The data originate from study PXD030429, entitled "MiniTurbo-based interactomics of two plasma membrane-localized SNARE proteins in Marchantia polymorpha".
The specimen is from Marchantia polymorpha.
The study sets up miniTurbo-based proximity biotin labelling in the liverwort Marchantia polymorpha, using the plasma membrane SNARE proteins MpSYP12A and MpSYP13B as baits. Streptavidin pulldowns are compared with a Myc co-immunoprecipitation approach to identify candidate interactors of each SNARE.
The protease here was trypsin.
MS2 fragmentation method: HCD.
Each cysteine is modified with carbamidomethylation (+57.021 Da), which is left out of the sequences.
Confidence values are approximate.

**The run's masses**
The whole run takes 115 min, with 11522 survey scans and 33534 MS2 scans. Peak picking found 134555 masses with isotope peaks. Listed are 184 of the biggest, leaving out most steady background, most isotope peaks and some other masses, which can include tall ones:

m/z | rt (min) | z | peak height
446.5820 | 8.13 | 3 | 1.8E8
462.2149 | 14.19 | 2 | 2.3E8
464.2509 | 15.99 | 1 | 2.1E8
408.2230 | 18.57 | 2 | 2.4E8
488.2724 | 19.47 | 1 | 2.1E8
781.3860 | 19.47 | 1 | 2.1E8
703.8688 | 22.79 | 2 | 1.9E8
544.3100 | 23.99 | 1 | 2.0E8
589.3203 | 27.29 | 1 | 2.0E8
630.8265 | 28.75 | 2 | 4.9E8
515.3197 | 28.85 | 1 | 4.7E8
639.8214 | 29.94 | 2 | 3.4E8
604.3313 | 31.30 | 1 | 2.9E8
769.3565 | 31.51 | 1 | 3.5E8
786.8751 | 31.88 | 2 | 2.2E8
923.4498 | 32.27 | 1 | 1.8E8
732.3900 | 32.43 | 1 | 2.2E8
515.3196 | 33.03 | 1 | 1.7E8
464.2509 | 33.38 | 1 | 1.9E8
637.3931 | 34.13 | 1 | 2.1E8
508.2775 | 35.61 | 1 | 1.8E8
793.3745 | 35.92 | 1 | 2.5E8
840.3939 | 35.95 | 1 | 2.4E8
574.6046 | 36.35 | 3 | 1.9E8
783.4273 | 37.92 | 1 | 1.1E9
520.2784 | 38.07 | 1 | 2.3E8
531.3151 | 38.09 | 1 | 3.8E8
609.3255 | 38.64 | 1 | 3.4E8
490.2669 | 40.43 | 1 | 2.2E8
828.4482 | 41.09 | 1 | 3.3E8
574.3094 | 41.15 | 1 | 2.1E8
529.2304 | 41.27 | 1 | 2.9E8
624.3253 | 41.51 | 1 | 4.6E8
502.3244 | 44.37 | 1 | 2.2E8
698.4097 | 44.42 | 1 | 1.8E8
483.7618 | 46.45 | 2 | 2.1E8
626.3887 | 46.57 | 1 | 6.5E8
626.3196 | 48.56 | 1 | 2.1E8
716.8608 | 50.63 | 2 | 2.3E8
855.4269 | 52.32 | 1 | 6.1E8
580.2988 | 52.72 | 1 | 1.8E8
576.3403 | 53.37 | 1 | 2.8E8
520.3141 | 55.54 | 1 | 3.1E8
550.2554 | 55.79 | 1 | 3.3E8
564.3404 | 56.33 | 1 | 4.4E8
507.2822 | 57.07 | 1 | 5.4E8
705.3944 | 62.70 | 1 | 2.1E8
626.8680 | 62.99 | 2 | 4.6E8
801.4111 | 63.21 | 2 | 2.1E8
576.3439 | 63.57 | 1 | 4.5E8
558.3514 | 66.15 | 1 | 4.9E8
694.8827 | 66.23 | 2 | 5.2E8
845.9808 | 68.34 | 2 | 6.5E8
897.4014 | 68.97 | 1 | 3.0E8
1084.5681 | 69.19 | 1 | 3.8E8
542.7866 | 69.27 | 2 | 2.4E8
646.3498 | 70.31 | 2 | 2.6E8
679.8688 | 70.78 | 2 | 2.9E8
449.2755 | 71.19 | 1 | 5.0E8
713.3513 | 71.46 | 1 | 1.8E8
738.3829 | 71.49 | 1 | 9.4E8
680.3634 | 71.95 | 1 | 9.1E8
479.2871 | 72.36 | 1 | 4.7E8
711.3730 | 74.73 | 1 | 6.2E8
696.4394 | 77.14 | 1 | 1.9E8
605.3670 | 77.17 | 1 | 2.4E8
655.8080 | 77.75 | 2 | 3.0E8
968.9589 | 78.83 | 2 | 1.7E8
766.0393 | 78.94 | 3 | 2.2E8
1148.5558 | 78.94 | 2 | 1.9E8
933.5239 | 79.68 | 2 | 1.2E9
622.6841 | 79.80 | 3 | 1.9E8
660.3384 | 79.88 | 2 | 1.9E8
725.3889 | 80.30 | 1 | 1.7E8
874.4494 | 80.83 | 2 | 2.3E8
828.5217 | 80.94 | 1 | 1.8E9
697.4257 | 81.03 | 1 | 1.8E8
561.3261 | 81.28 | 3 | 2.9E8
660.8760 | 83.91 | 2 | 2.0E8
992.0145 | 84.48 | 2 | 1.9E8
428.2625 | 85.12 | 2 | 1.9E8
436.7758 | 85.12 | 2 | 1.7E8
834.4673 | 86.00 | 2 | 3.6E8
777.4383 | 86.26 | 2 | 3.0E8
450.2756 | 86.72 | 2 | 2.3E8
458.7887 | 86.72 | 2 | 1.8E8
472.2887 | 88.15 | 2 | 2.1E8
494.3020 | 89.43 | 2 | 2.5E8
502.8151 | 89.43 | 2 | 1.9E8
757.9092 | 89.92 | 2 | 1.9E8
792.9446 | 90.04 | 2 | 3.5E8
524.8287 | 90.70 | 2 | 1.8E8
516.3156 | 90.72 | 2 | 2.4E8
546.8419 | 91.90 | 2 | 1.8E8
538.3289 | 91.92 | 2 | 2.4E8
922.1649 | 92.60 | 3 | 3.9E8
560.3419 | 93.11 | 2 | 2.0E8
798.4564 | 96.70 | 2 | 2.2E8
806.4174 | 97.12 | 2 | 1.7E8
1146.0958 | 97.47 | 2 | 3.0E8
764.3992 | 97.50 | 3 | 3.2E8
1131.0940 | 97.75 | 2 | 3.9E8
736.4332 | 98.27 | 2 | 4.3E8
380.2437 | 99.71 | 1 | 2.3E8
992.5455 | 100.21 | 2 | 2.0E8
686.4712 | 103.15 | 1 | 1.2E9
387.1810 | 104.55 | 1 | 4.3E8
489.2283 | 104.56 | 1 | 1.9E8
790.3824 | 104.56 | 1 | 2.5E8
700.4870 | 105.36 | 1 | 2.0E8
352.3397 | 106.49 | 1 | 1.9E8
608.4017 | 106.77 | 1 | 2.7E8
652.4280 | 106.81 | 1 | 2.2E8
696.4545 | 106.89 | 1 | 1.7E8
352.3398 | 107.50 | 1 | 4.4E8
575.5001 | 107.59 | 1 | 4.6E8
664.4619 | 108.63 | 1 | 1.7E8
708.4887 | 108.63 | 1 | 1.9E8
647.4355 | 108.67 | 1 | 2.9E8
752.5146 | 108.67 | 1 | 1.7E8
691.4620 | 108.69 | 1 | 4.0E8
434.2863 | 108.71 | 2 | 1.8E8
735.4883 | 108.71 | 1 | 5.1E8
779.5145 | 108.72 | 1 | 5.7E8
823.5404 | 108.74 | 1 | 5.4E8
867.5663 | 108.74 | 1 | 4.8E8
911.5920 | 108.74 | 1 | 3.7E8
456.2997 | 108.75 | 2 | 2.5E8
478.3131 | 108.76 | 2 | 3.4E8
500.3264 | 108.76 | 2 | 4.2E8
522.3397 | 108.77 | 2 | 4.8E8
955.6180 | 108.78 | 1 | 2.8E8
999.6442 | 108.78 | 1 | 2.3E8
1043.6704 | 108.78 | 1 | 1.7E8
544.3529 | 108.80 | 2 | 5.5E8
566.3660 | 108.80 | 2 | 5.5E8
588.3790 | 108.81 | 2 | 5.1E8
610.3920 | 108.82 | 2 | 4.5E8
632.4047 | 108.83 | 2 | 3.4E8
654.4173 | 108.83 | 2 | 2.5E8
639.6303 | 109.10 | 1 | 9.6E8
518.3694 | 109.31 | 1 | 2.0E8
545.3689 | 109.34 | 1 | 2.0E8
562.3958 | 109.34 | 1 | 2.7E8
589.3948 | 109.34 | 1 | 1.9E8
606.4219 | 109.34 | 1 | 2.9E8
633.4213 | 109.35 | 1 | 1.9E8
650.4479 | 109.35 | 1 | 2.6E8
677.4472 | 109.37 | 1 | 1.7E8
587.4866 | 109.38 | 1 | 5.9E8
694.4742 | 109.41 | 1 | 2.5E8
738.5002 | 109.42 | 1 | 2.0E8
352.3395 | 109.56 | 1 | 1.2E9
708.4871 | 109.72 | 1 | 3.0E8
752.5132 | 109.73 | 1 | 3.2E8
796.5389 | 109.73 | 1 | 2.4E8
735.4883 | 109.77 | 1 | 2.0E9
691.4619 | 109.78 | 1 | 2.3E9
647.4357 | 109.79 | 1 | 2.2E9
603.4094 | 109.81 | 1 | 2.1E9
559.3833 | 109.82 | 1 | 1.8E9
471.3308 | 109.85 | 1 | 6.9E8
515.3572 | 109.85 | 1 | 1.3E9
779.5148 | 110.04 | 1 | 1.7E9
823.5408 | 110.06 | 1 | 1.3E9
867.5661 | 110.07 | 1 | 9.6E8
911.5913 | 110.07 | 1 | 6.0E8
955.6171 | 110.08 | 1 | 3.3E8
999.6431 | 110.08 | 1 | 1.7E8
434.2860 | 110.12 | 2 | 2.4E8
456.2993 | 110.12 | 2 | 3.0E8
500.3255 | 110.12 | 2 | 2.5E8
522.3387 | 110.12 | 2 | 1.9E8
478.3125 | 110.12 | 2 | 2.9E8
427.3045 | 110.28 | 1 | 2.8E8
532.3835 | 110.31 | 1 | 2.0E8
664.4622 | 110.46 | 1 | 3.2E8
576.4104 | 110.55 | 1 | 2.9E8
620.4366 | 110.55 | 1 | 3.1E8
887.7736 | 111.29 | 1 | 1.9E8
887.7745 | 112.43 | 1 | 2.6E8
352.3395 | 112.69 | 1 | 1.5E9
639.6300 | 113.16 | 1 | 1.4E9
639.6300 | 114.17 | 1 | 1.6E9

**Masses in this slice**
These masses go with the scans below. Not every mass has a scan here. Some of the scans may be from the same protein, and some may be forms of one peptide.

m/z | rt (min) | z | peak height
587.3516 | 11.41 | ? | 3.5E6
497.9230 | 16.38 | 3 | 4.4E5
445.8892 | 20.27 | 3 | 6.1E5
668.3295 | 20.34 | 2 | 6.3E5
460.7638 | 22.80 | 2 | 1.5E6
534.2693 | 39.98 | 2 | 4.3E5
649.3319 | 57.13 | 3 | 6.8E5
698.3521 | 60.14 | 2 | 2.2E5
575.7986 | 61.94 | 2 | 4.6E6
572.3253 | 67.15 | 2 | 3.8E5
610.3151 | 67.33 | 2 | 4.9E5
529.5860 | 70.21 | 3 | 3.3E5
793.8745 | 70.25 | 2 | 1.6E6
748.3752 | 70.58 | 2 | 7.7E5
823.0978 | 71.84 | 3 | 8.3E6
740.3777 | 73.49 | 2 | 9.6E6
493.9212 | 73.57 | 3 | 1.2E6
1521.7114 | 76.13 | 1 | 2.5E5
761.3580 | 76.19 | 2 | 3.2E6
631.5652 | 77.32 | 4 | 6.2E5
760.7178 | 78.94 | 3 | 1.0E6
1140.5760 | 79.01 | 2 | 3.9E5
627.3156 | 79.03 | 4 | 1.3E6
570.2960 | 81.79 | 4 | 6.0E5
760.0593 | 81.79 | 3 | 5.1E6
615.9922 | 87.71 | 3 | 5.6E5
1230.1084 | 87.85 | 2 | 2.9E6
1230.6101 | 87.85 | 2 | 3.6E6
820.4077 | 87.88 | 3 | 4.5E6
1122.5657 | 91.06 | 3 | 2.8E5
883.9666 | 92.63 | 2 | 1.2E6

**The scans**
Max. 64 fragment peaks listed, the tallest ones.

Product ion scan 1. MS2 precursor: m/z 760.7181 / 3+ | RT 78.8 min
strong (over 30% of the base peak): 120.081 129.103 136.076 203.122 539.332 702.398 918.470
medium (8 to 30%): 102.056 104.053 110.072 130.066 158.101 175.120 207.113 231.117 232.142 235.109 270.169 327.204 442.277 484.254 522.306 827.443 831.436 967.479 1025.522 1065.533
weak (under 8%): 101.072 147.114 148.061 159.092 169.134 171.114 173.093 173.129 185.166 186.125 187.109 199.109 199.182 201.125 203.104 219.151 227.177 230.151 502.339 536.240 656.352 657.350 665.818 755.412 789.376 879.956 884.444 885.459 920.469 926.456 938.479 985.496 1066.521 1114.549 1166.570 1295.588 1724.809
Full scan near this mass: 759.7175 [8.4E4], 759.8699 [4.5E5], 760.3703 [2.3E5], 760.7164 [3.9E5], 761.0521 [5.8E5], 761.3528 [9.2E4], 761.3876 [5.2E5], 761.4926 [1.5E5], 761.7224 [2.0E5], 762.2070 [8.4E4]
Best hit: MVPTKPMTVETFSEYPPLGR
Match confidence: 99%
Protein: a variant or close relative of Tr-type G domain-containing protein (AXG93_977s1010, A0A176WBQ9)
Assignments: y5 (539.332) | a2 (203.122) | F immonium (120.081) | y6 (702.398) | Y immonium (136.076) | y8 (918.470) | b2 (231.117) | y5++ (270.169) | y4 (442.277) | PTK internal (327.204) | M immonium (104.053) | FS-CO internal (207.113) | y7 (831.436) | y1 (175.120) | b9-H2O++ (484.254) | y18++ (1025.522) | E immonium (102.056) | FS internal (235.109) | y2 (232.142) | y9 (1065.533) | y5-NH3 (522.306) | PT internal (199.109) | TV-CO internal (173.129) | TV internal (201.125) | LG internal (171.114) | TK internal (230.151) | b15-NH3 (1724.809)

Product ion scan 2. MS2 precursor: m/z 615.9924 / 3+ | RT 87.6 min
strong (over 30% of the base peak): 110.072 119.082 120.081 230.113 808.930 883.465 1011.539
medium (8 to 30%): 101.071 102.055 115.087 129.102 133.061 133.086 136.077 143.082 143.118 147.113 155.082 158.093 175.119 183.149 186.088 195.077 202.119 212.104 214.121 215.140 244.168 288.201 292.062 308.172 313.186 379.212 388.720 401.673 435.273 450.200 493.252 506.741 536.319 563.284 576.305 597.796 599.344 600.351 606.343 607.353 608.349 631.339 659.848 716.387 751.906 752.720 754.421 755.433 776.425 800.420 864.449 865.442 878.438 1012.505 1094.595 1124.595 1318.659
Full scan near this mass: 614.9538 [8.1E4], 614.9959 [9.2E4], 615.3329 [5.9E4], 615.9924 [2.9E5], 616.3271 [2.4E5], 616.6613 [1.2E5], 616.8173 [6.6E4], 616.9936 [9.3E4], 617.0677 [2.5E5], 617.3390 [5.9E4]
Best hit: TQNALGHLQEFATFLR
Match confidence: 99%
Protein: Arogenate dehydratase (Mp_3g23090, A0AAF6B3U7)
Assignments: b2 (230.113) | F immonium (120.081) | y14++ (808.930) | H immonium (110.072) | y8 (1011.539) | y7 (883.465) | y10++ (631.339) | y13++ (751.906) | y9 (1124.595) | y5 (607.353) | y11++ (659.848) | y4 (536.319) | y12++ (716.387) | y6 (754.421) | y14-NH3++ (800.420) | NA internal (186.088) | y1 (175.119) | y15-NH3++ (864.449) | y1-NH3 (158.093) | Q immonium (101.071) | b2-H2O (212.104) | a2 (202.119) | y7-H2O (865.442) | y3 (435.273) | E immonium (102.055) | LGH internal (308.172) | y2 (288.201)

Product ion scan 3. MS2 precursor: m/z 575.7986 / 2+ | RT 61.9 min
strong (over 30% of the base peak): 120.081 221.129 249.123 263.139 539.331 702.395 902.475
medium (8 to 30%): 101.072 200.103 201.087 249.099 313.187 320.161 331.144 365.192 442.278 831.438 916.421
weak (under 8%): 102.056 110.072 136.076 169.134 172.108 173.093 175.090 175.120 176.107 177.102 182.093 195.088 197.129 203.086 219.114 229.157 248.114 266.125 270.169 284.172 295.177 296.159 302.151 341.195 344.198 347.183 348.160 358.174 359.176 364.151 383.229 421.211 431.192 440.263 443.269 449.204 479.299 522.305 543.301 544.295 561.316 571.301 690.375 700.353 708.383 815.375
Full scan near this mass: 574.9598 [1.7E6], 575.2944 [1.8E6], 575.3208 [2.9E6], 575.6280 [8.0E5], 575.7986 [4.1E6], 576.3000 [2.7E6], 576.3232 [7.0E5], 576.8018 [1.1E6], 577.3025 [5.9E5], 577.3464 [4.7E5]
Best hit: TFAEYPPLGR
Match confidence: 99%
Protein: Tr-type G domain-containing protein (AXG93_977s1010, A0A176WBQ9)
Assignments: a2 (221.129) | y5 (539.331) | b2 (249.123) | y8 (902.475) | F immonium (120.081) | y6 (702.395) | y7 (831.438) | b3 (320.161) | AE internal (201.087) | y4 (442.278) | Y immonium (136.076) | y5++ (270.169) | y5-NH3 (522.305) | b4 (449.204) | FA internal (219.114) | y1 (175.120) | AEY internal (364.151) | YPP internal (358.174) | b3-H2O (302.151) | a4 (421.211) | E immonium (102.056) | AE-CO internal (173.093) | b4-H2O (431.192)

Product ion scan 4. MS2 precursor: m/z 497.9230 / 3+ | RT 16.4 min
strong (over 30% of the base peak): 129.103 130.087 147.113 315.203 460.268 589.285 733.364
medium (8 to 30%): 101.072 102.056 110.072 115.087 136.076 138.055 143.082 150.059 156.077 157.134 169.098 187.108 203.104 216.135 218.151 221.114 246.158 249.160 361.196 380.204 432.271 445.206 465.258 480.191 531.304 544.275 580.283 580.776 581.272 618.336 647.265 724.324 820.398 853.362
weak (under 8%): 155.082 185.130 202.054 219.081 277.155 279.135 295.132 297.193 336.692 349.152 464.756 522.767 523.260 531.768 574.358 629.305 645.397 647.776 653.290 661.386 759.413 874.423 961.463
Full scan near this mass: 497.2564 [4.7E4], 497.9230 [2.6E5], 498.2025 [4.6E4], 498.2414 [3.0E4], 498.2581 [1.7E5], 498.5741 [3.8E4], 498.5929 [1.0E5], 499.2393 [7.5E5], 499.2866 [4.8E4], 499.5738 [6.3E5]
Best hit: RGFVASDSKNDPAK
Match confidence: 99%
Protein: Tr-type G domain-containing protein (AXG93_977s1010, A0A176WBQ9)
Assignments: y3 (315.203) | y1-H2O (129.103) | b11++ (589.285) | y1 (147.113) | b7 (733.364) | b4 (460.268) | y1-NH3 (130.087) | y2 (218.151) | y7++ (380.204) | y5 (544.275) | b5 (531.304) | b8 (820.398) | DSKN internal (445.206) | b3 (361.196) | PA internal (169.098) | b11-NH3++ iso1 (581.272) | SK internal (216.135) | a4 (432.271) | b11-H2O++ (580.283) | b6 (618.336) | b11-NH3++ (580.776) | b10-H2O++ (522.767) | b10++ (531.768) | y8 (874.423) | y9 (961.463) | y6++ (336.692) | y3-H2O (297.193) | b12-NH3++ (629.305) | b10-NH3++ (523.260)

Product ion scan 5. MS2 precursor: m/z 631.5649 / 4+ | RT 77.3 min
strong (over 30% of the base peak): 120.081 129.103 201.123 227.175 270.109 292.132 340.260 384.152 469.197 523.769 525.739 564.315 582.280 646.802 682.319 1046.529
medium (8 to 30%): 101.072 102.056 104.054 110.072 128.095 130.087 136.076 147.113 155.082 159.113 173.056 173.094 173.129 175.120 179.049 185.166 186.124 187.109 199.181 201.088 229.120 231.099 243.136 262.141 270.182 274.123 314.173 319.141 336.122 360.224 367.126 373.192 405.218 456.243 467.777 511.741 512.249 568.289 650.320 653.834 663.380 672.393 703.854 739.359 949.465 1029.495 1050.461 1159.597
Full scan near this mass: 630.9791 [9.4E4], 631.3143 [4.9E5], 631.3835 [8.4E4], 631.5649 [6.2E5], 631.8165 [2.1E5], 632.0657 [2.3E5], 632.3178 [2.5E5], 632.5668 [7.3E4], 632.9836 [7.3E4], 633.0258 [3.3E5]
Best hit: SVEM(ox)HHEALLEALPGDNVGFNVK isolated at M+1
Match confidence: 98%
Protein: Tr-type G domain-containing protein (AXG93_977s1010, A0A176WBQ9)
Assignments: b11++ (646.802) | b12++ (682.319) | y5 (564.315) | y10++ (523.769) | b9++ (525.739) | b10++ (582.280) | PGDN internal (384.152) | y1-H2O (129.103) | F immonium (120.081) | VE-CO internal (201.123) | y10 (1046.529) | PGD internal (270.109) | LL internal (227.175) | b8++ (469.197) | E immonium (102.056) | y9 (949.465) | y1 (147.113) | a2 (159.113) | EAL internal (314.173) | b9 (1050.461) | M immonium (104.054) | y6 (663.380) | GFN internal (319.141) | PG internal (155.082) | LL-CO internal (199.181) | b2 (187.109) | VE internal (229.120) | H immonium (110.072) | y10-NH3 (1029.495) | EA internal (201.088) | GD internal (173.056) | y3 (360.224) | y11 (1159.597) | LE internal (243.136) | EA-CO internal (173.094) | y1-NH3 (130.087)

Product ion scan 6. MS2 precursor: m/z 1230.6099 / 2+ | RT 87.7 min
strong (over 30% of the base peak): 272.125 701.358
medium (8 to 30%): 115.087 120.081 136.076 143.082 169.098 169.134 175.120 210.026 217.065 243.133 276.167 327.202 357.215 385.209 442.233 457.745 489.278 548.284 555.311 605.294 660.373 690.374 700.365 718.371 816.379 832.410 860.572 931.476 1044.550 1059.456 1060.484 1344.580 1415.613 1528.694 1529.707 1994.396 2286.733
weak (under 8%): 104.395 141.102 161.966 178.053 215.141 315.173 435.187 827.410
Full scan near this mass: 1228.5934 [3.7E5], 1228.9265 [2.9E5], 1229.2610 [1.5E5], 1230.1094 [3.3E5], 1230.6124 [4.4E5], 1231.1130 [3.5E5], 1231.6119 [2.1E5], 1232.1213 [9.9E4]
Best hit: AAEIYGLNVLADGIQDDPDNVTR isolated at M+1
Match confidence: 99%
Protein: Arogenate dehydratase (Mp_3g23090, A0AAF6B3U7)
Assignments: y6 (701.358) | b3 (272.125) | y12 (1344.580) | y7 (816.379) | y4 (489.278) | y9 (1059.456) | b2 (143.082) | y13 (1415.613) | b9 (931.476) | y2 (276.167) | y14 iso1 (1529.707) | y14 (1528.694) | b6 (605.294) | Y immonium (136.076) | y1 (175.120) | b7 (718.371) | b4 (385.209) | a4 (357.215) | a2 (115.087) | b8 (832.410) | b7-H2O (700.365) | EI internal (243.133) | LNV internal (327.202)

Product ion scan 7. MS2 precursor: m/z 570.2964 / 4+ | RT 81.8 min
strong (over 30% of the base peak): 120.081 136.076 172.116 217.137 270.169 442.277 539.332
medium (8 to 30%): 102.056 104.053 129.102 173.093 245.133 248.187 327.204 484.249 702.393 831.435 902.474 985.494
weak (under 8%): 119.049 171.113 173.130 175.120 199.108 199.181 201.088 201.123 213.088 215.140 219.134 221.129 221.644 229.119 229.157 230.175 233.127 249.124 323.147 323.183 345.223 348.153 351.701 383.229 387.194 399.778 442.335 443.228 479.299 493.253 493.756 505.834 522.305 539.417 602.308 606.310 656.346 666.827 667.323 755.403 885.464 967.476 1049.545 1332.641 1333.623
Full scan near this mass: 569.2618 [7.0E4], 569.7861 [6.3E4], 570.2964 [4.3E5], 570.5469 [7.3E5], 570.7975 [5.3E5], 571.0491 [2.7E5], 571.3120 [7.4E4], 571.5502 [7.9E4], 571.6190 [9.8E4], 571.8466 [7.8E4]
Relative to scan 3, the neutral mass is about 1127.57 Da heavier. Shared peaks include scan 3's y1, y4, y5, y5++, y6, y7 and y8.
Best hit: MIPTKPMTVETFAEYPPLGR
Match confidence: 99%
Protein: Tr-type G domain-containing protein (AXG93_977s1010, A0A176WBQ9)
Assignments: y5 (539.332) | Y immonium (136.076) | a2 (217.137) | y5++ (270.169) | y4 (442.277) | F immonium (120.081) | b2 (245.133) | y6 (702.393) | E immonium (102.056) | y7 (831.435) | M immonium (104.053) | PTK internal (327.204) | y8 (902.474) | AE-CO internal (173.093) | AE internal (201.088) | y4++ (221.644) | y6++ (351.701) | VE internal (229.119) | y1 (175.120) | LG internal (171.113) | b17++ (967.476) | PT internal (199.108) | y3 (345.223) | PTKPMT internal (656.346) | TF internal (249.124) | TV internal (201.123) | y9 (1049.545) | FAE internal (348.153) | b4 (443.228) | b11-H2O++ (606.310) | TV-CO internal (173.130) | TF-CO internal (221.129) | y5-NH3 (522.305)

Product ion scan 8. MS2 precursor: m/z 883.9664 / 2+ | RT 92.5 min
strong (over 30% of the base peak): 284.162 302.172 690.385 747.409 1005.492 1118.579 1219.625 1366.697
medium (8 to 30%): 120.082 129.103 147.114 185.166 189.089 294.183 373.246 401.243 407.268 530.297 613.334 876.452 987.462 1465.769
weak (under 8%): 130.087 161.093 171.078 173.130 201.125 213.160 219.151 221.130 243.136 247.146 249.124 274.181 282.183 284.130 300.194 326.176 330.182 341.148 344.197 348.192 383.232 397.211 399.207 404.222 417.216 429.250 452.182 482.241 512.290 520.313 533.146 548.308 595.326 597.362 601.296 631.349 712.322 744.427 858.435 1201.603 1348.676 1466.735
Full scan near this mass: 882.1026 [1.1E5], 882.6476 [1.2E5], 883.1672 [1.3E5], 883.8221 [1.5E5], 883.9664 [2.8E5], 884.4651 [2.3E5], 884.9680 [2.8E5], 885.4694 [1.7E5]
Best hit: TSIVFTLEEGPGELFK
Match confidence: 99%
Protein: Arogenate dehydratase (Mp_3g23090, A0AAF6B3U7)
Assignments: b3-H2O (284.162) | y7 (747.409) | b3 (302.172) | y12 (1366.697) | y11 (1219.625) | y9 (1005.492) | y6 (690.385) | y10 (1118.579) | b4 (401.243) | y8 (876.452) | b2 (189.089) | F immonium (120.082) | y2 (294.183) | y3 (407.268) | y1 (147.114) | y13 (1465.769) | IV-CO internal (185.166) | a4 (373.246) | b5-H2O (530.297) | y1-H2O (129.103) | VF internal (247.146) | PGEL internal (397.211) | b4-H2O (383.232) | b6-H2O (631.349) | IV internal (213.160) | y1-NH3 (130.087) | FT internal (249.124) | b2-H2O (171.078) | LE internal (243.136) | a5 (520.313) | y8-H2O (858.435) | y12-H2O (1348.676) | VFT-H2O internal (330.182) | SIV internal (300.194) | SI internal (201.125) | SIV-H2O internal (282.183) | VF-CO internal (219.151) | EGPG internal (341.148) | FT-CO internal (221.130) | y11-H2O (1201.603) | SI-CO internal (173.130) | a2 (161.093) | b7-H2O (744.427) | b5 (548.308) | VFT internal (348.192) | a3 (274.181)

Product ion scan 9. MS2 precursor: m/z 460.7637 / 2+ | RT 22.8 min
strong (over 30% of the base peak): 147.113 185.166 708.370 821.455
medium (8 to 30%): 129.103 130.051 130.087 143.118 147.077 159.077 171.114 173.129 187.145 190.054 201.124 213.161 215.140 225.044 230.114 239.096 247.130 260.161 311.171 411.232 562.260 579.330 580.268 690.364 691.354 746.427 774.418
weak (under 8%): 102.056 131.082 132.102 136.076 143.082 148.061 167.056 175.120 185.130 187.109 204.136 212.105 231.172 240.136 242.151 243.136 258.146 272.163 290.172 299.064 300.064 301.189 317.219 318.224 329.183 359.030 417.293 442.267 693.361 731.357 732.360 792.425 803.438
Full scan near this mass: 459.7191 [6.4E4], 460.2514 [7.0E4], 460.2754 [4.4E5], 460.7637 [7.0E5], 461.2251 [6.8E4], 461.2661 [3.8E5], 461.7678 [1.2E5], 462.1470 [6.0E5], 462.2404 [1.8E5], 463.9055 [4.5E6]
Best hit: VIERFEK
Match confidence: 95%
Protein: Tr-type G domain-containing protein (AXG93_977s1010, A0A176WBQ9)
Assignments: a2 (185.166) | y5 (708.370) | y6 (821.455) | y1 (147.113) | y1-H2O (129.103) | b2 (213.161) | y6++ (411.232) | y1-NH3 (130.087) | b6 (774.418) | IE-CO internal (215.140) | y5-H2O (690.364) | y4 (579.330) | a6 (746.427) | ERFE internal (562.260) | y2-H2O (258.146) | y6-H2O (803.438) | IE internal (243.136) | E immonium (102.056)

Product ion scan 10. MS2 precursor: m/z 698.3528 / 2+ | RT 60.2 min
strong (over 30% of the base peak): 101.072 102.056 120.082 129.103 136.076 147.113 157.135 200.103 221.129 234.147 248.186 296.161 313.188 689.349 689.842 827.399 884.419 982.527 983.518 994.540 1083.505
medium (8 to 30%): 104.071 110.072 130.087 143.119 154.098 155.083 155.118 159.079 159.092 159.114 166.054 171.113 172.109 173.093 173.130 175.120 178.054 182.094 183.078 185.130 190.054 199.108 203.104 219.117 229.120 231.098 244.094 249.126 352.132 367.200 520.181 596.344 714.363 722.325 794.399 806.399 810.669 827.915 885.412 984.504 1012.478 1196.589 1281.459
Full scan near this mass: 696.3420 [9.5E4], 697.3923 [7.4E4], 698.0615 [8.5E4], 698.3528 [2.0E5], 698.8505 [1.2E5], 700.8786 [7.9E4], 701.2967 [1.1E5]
Best hit: QALAQCEFTLSK
Match confidence: 99%
Protein: Arogenate dehydratase (Mp_3g23090, A0AAF6B3U7)
Assignments: b3 (313.188) | y1-H2O (129.103) | a1 (101.072) | F immonium (120.082) | b2 (200.103) | y7 (884.419) | b3-NH3 (296.161) | precursor-H2O++ (689.349) | y1 (147.113) | y9 (1083.505) | E immonium (102.056) | y2 (234.147) | precursor-NH3++ (689.842) | a2 (172.109) | b2-H2O (182.094) | b4-NH3 (367.200) | y10 (1196.589) | y1-NH3 (130.087) | y8 (1012.478) | b2-NH3 (183.078)

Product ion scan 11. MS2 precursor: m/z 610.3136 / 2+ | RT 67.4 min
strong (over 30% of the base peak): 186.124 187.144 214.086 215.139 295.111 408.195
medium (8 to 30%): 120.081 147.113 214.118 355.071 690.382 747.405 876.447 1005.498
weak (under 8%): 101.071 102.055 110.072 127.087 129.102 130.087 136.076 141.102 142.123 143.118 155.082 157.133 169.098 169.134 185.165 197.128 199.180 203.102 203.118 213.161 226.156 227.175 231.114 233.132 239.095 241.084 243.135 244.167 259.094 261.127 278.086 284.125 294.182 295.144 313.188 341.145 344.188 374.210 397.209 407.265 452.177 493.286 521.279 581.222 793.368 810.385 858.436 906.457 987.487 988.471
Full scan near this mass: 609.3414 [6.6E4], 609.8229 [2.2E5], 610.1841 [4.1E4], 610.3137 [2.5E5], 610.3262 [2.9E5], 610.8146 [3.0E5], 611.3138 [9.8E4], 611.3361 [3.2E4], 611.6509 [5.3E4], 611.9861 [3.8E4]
Compared with scan 8, the neutral mass is about 547.31 Da lighter. Recurring here: scan 8's y1, y2, y3, y6, y7, y8 and y9.
Best hit: TLEEGPGELFK
Match confidence: 99%
Protein: Arogenate dehydratase (Mp_3g23090, A0AAF6B3U7)
Assignments: a2 (187.144) | b2 (215.139) | y9 (1005.498) | y7 (747.405) | F immonium (120.081) | y8 (876.447) | y6 (690.382) | y1 (147.113) | y1-H2O (129.102) | y3 (407.265) | y9-H2O (987.487) | y2 (294.182) | E immonium (102.055) | y9-NH3 (988.471) | EGP internal (284.125) | y8-H2O (858.436) | y7++ (374.210) | LE internal (243.135) | y1-NH3 (130.087) | EE internal (259.094) | PGEL internal (397.209) | EE-H2O internal (241.084) | GP-CO internal (127.087) | EGPG internal (341.145) | b2-H2O (197.128) | GP internal (155.082)

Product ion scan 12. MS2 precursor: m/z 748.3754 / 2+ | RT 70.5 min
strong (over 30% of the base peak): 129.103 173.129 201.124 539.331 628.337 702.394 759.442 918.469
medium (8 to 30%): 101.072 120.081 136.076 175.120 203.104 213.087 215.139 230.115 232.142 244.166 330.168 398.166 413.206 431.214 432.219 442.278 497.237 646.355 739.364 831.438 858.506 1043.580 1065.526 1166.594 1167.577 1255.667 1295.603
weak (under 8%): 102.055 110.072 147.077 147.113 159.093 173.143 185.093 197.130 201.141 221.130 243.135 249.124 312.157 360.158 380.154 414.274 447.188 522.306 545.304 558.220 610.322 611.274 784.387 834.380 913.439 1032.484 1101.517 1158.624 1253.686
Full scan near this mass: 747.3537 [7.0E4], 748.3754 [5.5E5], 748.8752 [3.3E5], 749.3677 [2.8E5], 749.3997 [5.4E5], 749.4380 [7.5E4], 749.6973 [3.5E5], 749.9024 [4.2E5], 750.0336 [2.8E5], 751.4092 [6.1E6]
Against scan 1, this peptide measures about 784.40 Da lighter. Recurring here: that scan's y1, y2, y4, y5, y6, y7 and y8.
Best hit: TVETFSEYPPLGR
Match confidence: 99%
Protein: a variant or close relative of Tr-type G domain-containing protein (AXG93_977s1010, A0A176WBQ9)
Assignments: y5 (539.331) | a2 (173.129) | b2 (201.124) | y8 (918.469) | y6 (702.394) | y7 (831.438) | F immonium (120.081) | y10 (1166.594) | b3 (330.168) | y2 (232.142) | y1 (175.120) | Y immonium (136.076) | y4 (442.278) | b4-H2O (413.206) | b4 (431.214) | precursor-H2O++ (739.364) | b3-H2O (312.157) | y5-NH3 (522.306) | E immonium (102.055) | TF-CO internal (221.130) | TF internal (249.124)

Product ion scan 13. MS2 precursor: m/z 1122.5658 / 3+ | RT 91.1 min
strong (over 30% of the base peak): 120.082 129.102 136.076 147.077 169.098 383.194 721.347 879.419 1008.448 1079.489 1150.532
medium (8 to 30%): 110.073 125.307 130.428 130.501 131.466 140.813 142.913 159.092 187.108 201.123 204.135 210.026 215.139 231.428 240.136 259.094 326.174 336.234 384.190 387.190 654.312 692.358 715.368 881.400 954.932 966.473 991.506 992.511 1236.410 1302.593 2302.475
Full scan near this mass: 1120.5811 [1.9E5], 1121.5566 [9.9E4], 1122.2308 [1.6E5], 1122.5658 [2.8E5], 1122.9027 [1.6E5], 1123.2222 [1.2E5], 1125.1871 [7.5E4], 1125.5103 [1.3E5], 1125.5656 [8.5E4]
Best hit: EKEEVLVENSVVSNLTTTLEAAEGTGGSTTNGK isolated at M+1
Match confidence: 55%
Protein: Arogenate dehydratase (Mp_3g23090, A0AAF6B3U7), if the peptide is right
Assignments: y10 (879.419) | y12 (1079.489) | y8 (721.347) | y11 (1008.448) | y1-H2O (129.102) | y13 (1150.532) | y2-NH3 (187.108) | b2-H2O (240.136) | y2 (204.135) | b3 (387.190)

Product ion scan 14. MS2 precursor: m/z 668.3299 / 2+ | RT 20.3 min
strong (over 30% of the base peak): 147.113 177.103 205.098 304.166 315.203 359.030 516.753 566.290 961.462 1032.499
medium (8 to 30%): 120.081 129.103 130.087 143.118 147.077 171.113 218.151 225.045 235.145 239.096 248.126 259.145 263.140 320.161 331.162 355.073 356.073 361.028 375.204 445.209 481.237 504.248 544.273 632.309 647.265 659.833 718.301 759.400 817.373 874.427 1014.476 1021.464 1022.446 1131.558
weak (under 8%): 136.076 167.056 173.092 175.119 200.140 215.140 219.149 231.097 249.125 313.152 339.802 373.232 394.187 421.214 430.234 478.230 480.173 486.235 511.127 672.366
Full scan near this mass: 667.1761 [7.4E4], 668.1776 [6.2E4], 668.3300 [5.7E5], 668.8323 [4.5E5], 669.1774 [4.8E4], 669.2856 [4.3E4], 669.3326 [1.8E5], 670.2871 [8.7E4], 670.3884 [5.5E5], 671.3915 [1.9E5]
Compared with scan 4, the neutral mass is about 156.10 Da lighter. Shared peaks include that scan's y1, y2, y3, y5, y8 and y9. Moved by the same mass: that scan's b3 to 205.098 (b2 here), b4 to 304.166 (b3 here), b5 to 375.204 (b4 here).
Best hit: GFVASDSKNDPAK
Match confidence: 99%
Protein: Tr-type G domain-containing protein (AXG93_977s1010, A0A176WBQ9)
Assignments: y3 (315.203) | b2 (205.098) | b3 (304.166) | y10 (1032.499) | a2 (177.103) | y9 (961.462) | y1 (147.113) | y10++ (516.753) | y11++ (566.290) | b10 (1021.464) | F immonium (120.081) | VA internal (171.113) | y7 (759.400) | y1-H2O (129.103) | y8 (874.427) | y11 (1131.558) | b9-NH3++ (445.209) | y1-NH3 (130.087) | y2 (218.151) | y5 (544.273) | VA-CO internal (143.118) | b4 (375.204) | y10-H2O (1014.476) | DSK internal (331.162) | y9++ (481.237) | y4 (430.234) | y2-H2O (200.140) | DSK-H2O internal (313.152) | y6 (672.366)

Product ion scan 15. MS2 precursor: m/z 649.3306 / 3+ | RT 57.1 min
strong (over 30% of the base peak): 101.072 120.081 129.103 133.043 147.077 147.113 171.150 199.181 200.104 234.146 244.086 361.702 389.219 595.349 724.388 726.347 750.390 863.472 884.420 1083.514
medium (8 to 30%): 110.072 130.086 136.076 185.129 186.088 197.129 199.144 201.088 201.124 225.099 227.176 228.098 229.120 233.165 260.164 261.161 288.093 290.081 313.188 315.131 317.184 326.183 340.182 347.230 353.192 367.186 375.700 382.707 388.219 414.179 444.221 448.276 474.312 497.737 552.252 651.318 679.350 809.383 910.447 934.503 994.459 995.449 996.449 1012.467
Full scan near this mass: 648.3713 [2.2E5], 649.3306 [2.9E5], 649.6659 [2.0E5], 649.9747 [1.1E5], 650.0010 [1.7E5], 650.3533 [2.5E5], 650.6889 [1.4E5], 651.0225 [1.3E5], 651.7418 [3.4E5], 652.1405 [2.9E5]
Relative to scan 10, this peptide measures about 550.28 Da heavier. The peaks in common include that scan's y1, y2, y7, y8 and y9. Shifted by that mass: that scan's b2 to 750.390 (b7 here), b3 to 863.472 (b8 here).
Best hit: VVSHQQALAQCEFTLSK
Match confidence: 99%
Protein: Arogenate dehydratase (Mp_3g23090, A0AAF6B3U7)
Assignments: b7 (750.390) | y7 (884.420) | F immonium (120.081) | y2 (234.146) | y1-H2O (129.103) | Q immonium (101.072) | a2 (171.150) | y6 (724.388) | y9 (1083.514) | b8 (863.472) | y5 (595.349) | y1 (147.113) | QA internal (200.104) | C(cam) immonium (133.043) | y8 (1012.467) | b6 (679.350) | y3 (347.230) | y4 (448.276) | b7++ (375.700) | b9 (934.503) | y8-H2O++ (497.737) | y8-NH3 iso1 (996.449) | y8-NH3 (995.449) | LS internal (201.124) | AL internal (185.129) | QAL internal (313.188) | b7-NH3++ (367.186) | H immonium (110.072) | b6++ (340.182) | y8-H2O (994.459) | b2 (199.144) | CE internal (290.081) | SH internal (225.099) | y1-NH3 (130.086)

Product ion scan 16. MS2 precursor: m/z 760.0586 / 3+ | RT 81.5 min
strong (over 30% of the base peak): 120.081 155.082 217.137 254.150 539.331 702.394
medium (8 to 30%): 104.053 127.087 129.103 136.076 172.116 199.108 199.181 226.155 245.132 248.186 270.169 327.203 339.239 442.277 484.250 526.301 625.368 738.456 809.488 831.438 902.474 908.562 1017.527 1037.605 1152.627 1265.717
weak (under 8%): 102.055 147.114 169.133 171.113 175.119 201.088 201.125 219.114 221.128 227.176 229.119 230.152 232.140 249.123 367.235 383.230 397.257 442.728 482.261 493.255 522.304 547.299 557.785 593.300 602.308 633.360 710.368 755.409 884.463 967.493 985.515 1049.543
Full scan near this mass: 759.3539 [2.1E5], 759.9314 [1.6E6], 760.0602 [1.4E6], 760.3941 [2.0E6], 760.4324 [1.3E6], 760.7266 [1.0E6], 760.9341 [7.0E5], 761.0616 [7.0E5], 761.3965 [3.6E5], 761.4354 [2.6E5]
The same neutral mass as scan 7, in a different charge state and at about the same time. The peaks in common include scan 7's y1, y4, y5, y5++, y6, y7, y8 and y9.
Best hit: MIPTKPMTVETFAEYPPLGR
Match confidence: 99%
Protein: Tr-type G domain-containing protein (AXG93_977s1010, A0A176WBQ9)
Assignments: a2 (217.137) | y5 (539.331) | y6 (702.394) | F immonium (120.081) | y8 (902.474) | b2 (245.132) | y7 (831.438) | y5++ (270.169) | PTK internal (327.203) | Y immonium (136.076) | y4 (442.277) | KP internal (226.155) | M immonium (104.053) | y18++ (1017.527) | PT internal (199.108) | y9 (1049.543) | y5-NH3 (522.304) | y8-H2O (884.463) | AE internal (201.088) | LG internal (171.113) | FA internal (219.114) | TF-CO internal (221.128) | E immonium (102.055) | y1 (175.119) | TK internal (230.152) | TF internal (249.123) | TV internal (201.125) | y2 (232.140) | VE internal (229.119)
Probable co-eluting peptide: GPVIDEVALVEHLK/2 at m/z 759.93, with y1 (147.114) | b2 (155.082) | b3 (254.150) | b4 (367.235) | y3 (397.257) | b5 (482.261) | y4 (526.301) | y5 (625.368) | b7 (710.368) | y6 (738.456) | y7 (809.488) | y8 (908.562) | y9 (1037.605) | y10 (1152.627) | y11 (1265.717)

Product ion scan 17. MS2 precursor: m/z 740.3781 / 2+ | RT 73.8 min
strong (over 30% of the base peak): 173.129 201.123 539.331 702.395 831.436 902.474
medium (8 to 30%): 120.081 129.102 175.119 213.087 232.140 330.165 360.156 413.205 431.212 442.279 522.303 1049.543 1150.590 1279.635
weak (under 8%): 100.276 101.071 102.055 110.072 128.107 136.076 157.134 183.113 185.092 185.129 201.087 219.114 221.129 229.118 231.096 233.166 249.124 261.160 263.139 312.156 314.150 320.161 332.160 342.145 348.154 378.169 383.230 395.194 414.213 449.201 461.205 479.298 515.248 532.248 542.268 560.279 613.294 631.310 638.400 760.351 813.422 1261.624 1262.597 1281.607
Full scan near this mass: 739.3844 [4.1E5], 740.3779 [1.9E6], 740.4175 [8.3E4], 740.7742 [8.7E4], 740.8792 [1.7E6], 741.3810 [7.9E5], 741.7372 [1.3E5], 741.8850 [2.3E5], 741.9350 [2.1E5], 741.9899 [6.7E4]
Relative to scan 3, this peptide measures about 329.16 Da heavier. Recurring here: scan 3's y1, y4, y5, y6, y7 and y8.
Best hit: TVETFAEYPPLGR
Match confidence: 99%
Protein: Tr-type G domain-containing protein (AXG93_977s1010, A0A176WBQ9)
Assignments: y5 (539.331) | a2 (173.129) | y8 (902.474) | b2 (201.123) | y6 (702.395) | y7 (831.436) | y9 (1049.543) | y10 (1150.590) | y11 (1279.635) | F immonium (120.081) | b3 (330.165) | ET-H2O internal (213.087) | b4-H2O (413.205) | y2 (232.140) | ETF-H2O internal (360.156) | y4 (442.279) | b4 (431.212) | y1 (175.119) | y5-NH3 (522.303) | ET internal (231.096) | b6-H2O (631.310) | TF internal (249.124) | Y immonium (136.076) | E immonium (102.055) | AE internal (201.087) | b3-H2O (312.156) | TF-CO internal (221.129) | ETFA internal (449.201) | y11-H2O (1261.624) | VE internal (229.118) | FAE internal (348.154) | y7-H2O (813.422) | TFA internal (320.161) | ETF internal (378.169) | FA internal (219.114) | b2-H2O (183.113) | b7-H2O (760.351) | AEYP internal (461.205) | y11-NH3 (1262.597)

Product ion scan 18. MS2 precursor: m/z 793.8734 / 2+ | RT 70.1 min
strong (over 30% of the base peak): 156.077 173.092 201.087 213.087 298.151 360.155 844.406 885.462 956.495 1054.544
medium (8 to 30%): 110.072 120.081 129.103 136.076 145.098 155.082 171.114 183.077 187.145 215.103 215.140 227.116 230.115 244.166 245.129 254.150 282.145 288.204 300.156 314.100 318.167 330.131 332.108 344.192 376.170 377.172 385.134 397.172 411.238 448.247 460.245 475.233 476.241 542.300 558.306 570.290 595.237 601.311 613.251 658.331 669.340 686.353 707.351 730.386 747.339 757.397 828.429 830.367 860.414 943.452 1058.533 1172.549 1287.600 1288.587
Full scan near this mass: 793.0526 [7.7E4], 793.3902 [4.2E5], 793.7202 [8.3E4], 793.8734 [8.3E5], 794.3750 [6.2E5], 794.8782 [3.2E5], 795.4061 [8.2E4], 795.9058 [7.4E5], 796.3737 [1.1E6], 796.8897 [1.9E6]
Best hit: EAVDDTAGAAQFIAAH
Match confidence: 99%
Protein: Arogenate dehydratase (Mp_3g23090, A0AAF6B3U7)
Assignments: b2 (201.087) | y1 (156.077) | y9 (885.462) | y3 (298.151) | a2 (173.092) | y10 (956.495) | y7 (757.397) | F immonium (120.081) | b2-H2O (183.077) | b3-H2O (282.145) | y4 (411.238) | y2 (227.116) | H immonium (110.072) | y13 (1287.600) | VD internal (215.103) | b6-H2O (613.251) | y5 (558.306) | DDT internal (332.108) | DDT-H2O internal (314.100) | y8 (828.429) | y6 (686.353) | b3 (300.156) | y12 (1172.549) | AV internal (171.114) | b9 (830.367) | TAG internal (230.115) | b4-H2O (397.172) | VDD internal (330.131) | y6-NH3 (669.340)

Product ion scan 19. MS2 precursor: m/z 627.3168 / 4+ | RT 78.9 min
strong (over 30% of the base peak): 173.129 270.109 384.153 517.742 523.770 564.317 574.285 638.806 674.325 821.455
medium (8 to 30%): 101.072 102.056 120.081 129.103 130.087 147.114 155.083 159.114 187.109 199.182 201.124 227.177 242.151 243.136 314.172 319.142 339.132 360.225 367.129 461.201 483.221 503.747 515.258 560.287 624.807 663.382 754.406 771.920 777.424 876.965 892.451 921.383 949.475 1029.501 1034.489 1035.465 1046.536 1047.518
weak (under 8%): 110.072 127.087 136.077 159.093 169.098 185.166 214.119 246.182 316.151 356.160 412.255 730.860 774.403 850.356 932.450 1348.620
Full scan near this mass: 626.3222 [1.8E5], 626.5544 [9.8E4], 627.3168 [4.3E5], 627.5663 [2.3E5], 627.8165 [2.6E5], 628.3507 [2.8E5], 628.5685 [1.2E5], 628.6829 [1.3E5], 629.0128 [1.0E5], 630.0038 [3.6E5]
Best hit: SVEMHHEALLEALPGDNVGFNVK
Match confidence: 99%
Protein: Tr-type G domain-containing protein (AXG93_977s1010, A0A176WBQ9)
Assignments: b11++ (638.806) | y5 (564.317) | b12++ (674.325) | y10++ (523.770) | b9++ (517.742) | PGDN internal (384.153) | PGD internal (270.109) | b10++ (574.285) | y9 (949.475) | y1-H2O (129.103) | y10 (1046.536) | b8++ (461.201) | a2 (159.114) | F immonium (120.081) | EAL internal (314.172) | y10-NH3++ (515.258) | y1 (147.114) | b8 (921.383) | PG internal (155.083) | LL-CO internal (199.182) | b2 (187.109) | GFN internal (319.142) | y7 (777.424) | LL internal (227.177) | E immonium (102.056) | y3 (360.225) | LE internal (243.136) | y1-NH3 (130.087) | y6 (663.382) | PGDNV internal (483.221) | y8 (892.451) | y10-NH3 (1029.501) | b13++ (730.860) | PG-CO internal (127.087) | y2 (246.182) | b2-H2O (169.098) | H immonium (110.072) | NV internal (214.119) | b3 (316.151) | b7 (850.356) | y9-NH3 (932.450)

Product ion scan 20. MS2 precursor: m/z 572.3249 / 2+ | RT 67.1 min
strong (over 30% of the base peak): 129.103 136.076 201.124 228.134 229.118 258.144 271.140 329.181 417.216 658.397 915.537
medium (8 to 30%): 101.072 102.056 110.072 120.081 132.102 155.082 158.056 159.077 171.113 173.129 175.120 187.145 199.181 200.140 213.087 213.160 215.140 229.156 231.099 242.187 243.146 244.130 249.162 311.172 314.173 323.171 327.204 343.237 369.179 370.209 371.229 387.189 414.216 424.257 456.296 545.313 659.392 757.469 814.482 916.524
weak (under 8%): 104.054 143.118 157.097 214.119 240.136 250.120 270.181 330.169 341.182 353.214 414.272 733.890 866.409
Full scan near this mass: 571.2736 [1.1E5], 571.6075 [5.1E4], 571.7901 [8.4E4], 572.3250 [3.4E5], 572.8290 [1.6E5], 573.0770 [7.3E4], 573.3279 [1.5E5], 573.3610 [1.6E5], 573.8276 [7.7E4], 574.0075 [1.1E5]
Best hit: VETGVIKPGML
Match confidence: 99%
Protein: a variant or close relative of Tr-type G domain-containing protein (AXG93_977s1010, A0A176WBQ9)
Assignments: a2 (201.124) | b2 (229.118) | y4 (417.216) | TGV internal (258.144) | y9 (915.537) | y6 (658.397) | y5 (545.313) | TGVI internal (371.229) | y8 (814.482) | E immonium (102.056) | b4 (387.189) | y1 (132.102) | y7 (757.469) | KPGM internal (414.216) | b4-H2O (369.179) | M immonium (104.054) | TGV-H2O internal (240.136) | GVI internal (270.181) | b3 (330.169)

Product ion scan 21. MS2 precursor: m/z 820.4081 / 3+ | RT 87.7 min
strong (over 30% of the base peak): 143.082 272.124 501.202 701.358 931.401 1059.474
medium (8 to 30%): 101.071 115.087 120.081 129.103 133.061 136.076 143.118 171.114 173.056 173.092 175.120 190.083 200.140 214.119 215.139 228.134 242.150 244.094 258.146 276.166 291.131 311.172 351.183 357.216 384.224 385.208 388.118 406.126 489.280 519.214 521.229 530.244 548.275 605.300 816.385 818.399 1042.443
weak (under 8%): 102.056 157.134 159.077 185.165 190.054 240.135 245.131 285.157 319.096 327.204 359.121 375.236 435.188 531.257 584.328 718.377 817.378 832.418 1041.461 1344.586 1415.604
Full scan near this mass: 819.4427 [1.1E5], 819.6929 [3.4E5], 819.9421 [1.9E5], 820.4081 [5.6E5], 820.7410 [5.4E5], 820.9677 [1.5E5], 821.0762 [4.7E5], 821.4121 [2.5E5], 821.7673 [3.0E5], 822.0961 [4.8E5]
Best hit: AAEIYGLNVLADGIQDDPDNVTR
Match confidence: 99%
Protein: Arogenate dehydratase (Mp_3g23090, A0AAF6B3U7)
Assignments: y6 (701.358) | b3 (272.124) | y9 (1059.474) | y8 (931.401) | b2 (143.082) | y7 (816.385) | LN-CO internal (200.140) | LN internal (228.134) | y4 (489.280) | Q immonium (101.071) | y2 (276.166) | y6++ (351.183) | b4 (385.208) | Y immonium (136.076) | y1 (175.120) | y9-H2O++ (521.229) | y9-NH3 (1042.443) | a2 (115.087) | QD internal (244.094) | IQ internal (242.150) | NV internal (214.119) | GL-CO internal (143.118) | y9++ (530.244) | DG internal (173.056) | GLNV internal (384.224) | a4 (357.216) | b6 (605.300) | GL internal (171.114) | b5 (548.275) | y3 (375.236) | E immonium (102.056) | b8 (832.418) | b7 (718.377) | LNV internal (327.204) | y12 (1344.586) | y9-H2O (1041.461) | QDD internal (359.121) | GLN internal (285.157)

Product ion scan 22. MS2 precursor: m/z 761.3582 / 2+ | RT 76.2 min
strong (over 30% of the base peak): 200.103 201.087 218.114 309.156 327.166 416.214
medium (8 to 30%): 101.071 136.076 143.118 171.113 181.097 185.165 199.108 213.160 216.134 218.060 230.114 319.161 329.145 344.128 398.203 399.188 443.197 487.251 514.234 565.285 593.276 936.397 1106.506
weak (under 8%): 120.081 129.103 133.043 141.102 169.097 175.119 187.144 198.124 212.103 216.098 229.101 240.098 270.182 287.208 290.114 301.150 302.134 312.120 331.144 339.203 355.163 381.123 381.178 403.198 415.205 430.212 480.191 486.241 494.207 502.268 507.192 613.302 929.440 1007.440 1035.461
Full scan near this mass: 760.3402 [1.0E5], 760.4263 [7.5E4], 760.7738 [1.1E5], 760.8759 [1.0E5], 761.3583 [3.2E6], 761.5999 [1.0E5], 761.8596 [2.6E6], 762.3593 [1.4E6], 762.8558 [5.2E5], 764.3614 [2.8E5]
Best hit: VLGCYPMDVAPTQA
Match confidence: 99%
Protein: Arogenate dehydratase (Mp_3g23090, A0AAF6B3U7)
Assignments: y4 (416.214) | y2 (218.114) | y2-H2O (200.103) | y2-NH3 (201.087) | PTQ internal (327.166) | PTQ-H2O internal (309.156) | y5 (487.251) | PMDVA internal (514.234) | y4-H2O (398.203) | PMD internal (344.128) | PT-H2O internal (181.097) | PT internal (199.108) | Q immonium (101.071) | a2 (185.165) | TQ internal (230.114) | LG internal (171.113) | y3 (319.161) | PMDV internal (443.197) | y4-NH3 (399.188) | b8 (936.397) | b2 (213.160) | b5 (593.276) | Y immonium (136.076) | LG-CO internal (143.118) | b10 (1106.506) | GC internal (218.060) | LGC internal (331.144) | GCY internal (381.123) | b9 (1035.461) | b4 (430.212) | LGCY internal (494.207) | y3-NH3 (302.134) | YPMD internal (507.192) | b3 (270.182) | y3-H2O (301.150) | AP internal (169.097) | TQ-H2O internal (212.103) | C(cam) immonium (133.043) | PM internal (229.101) | AP-CO internal (141.102) | y9 (929.440)

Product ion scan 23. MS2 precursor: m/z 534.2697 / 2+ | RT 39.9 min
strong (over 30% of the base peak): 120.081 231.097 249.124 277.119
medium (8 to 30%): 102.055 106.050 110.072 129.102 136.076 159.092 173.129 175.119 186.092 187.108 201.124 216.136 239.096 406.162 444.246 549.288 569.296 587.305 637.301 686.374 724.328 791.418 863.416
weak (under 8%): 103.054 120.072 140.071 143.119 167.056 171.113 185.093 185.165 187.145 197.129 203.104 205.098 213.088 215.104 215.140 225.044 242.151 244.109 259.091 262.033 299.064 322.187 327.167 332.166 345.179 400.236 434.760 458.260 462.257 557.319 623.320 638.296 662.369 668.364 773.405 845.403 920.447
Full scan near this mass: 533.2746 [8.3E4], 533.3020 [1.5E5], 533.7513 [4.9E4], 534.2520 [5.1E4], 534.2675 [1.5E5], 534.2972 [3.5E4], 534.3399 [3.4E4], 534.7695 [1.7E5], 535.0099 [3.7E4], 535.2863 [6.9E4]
Best hit: FEEISKEVS
Match confidence: 90%
Protein: Tr-type G domain-containing protein (AXG93_977s1010, A0A176WBQ9)
Assignments: F immonium (120.081) | a2 (249.124) | b2 (277.119) | EE-CO internal (231.097) | SK internal (216.136) | y1 (106.050) | y5 (549.288) | IS internal (201.124) | y2-H2O (187.108) | b3 (406.162) | IS-CO internal (173.129) | E immonium (102.055) | y7 (791.418) | b7 (863.416) | y4-H2O (444.246) | y6 (662.369) | SKE internal (345.179) | EISK internal (458.260) | SKE-H2O internal (327.167) | y7-H2O (773.405) | y4 (462.257) | EE internal (259.091) | b7-H2O (845.403)

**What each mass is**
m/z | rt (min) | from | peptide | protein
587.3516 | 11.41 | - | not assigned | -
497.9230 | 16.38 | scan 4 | RGFVASDSKNDPAK | Tr-type G domain-containing protein (A0A176WBQ9)
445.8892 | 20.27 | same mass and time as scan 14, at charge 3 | GFVASDSKNDPAK | Tr-type G domain-containing protein (A0A176WBQ9)
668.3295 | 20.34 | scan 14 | GFVASDSKNDPAK | Tr-type G domain-containing protein (A0A176WBQ9)
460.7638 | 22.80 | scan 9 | VIERFEK | Tr-type G domain-containing protein (A0A176WBQ9)
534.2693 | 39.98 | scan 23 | FEEISKEVS | Tr-type G domain-containing protein (A0A176WBQ9)
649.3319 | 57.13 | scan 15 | VVSHQQALAQCEFTLSK | Arogenate dehydratase (A0AAF6B3U7)
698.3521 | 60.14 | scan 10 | QALAQCEFTLSK | Arogenate dehydratase (A0AAF6B3U7)
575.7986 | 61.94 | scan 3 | TFAEYPPLGR | Tr-type G domain-containing protein (A0A176WBQ9)
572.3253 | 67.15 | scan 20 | VETGVIKPGML | a variant or close relative of Tr-type G domain-containing protein (A0A176WBQ9)
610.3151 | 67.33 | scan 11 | TLEEGPGELFK | Arogenate dehydratase (A0AAF6B3U7)
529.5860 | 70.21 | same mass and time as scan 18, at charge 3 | EAVDDTAGAAQFIAAH | Arogenate dehydratase (A0AAF6B3U7)
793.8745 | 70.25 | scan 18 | EAVDDTAGAAQFIAAH | Arogenate dehydratase (A0AAF6B3U7)
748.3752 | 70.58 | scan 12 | TVETFSEYPPLGR | a variant or close relative of Tr-type G domain-containing protein (A0A176WBQ9)
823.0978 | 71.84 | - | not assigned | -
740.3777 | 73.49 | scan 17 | TVETFAEYPPLGR | Tr-type G domain-containing protein (A0A176WBQ9)
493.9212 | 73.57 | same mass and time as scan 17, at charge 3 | TVETFAEYPPLGR | Tr-type G domain-containing protein (A0A176WBQ9)
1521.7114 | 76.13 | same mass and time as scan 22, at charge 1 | VLGCYPMDVAPTQA | Arogenate dehydratase (A0AAF6B3U7)
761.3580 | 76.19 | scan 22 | VLGCYPMDVAPTQA | Arogenate dehydratase (A0AAF6B3U7)
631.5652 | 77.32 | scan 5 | SVEM(ox)HHEALLEALPGDNVGFNVK isolated at M+1 | Tr-type G domain-containing protein (A0A176WBQ9)
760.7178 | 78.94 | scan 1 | MVPTKPMTVETFSEYPPLGR | a variant or close relative of Tr-type G domain-containing protein (A0A176WBQ9)
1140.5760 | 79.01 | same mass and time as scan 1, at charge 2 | MVPTKPMTVETFSEYPPLGR | a variant or close relative of Tr-type G domain-containing protein (A0A176WBQ9)
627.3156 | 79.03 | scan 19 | SVEMHHEALLEALPGDNVGFNVK | Tr-type G domain-containing protein (A0A176WBQ9)
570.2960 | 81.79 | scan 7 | MIPTKPMTVETFAEYPPLGR | Tr-type G domain-containing protein (A0A176WBQ9)
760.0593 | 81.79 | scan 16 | MIPTKPMTVETFAEYPPLGR | Tr-type G domain-containing protein (A0A176WBQ9)
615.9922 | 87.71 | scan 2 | TQNALGHLQEFATFLR | Arogenate dehydratase (A0AAF6B3U7)
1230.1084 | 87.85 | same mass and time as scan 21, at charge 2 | AAEIYGLNVLADGIQDDPDNVTR | Arogenate dehydratase (A0AAF6B3U7)
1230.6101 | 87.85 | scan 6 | AAEIYGLNVLADGIQDDPDNVTR isolated at M+1 | Arogenate dehydratase (A0AAF6B3U7)
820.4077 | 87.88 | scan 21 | AAEIYGLNVLADGIQDDPDNVTR | Arogenate dehydratase (A0AAF6B3U7)
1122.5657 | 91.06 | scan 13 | EKEEVLVENSVVSNLTTTLEAAEGTGGSTTNGK isolated at M+1 (uncertain) | Arogenate dehydratase (A0AAF6B3U7), if the peptide is right
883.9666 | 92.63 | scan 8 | TSIVFTLEEGPGELFK | Arogenate dehydratase (A0AAF6B3U7)

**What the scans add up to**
- Scans 1, 3, 4, 5, 7, 9, 12, 14, 16, 17, 19, 20 and 23: 11 peptides of Tr-type G domain-containing protein (AXG93_977s1010, A0A176WBQ9) or of its close relatives.
- Scans 2, 6, 8, 10, 11, 15, 18, 21 and 22: 8 peptides of Arogenate dehydratase (Mp_3g23090, A0AAF6B3U7). These scans cover residues 195-211, 217-232, 245-267, 286-301 and 357-386 of its 386 residues. Scan 13 may belong here too.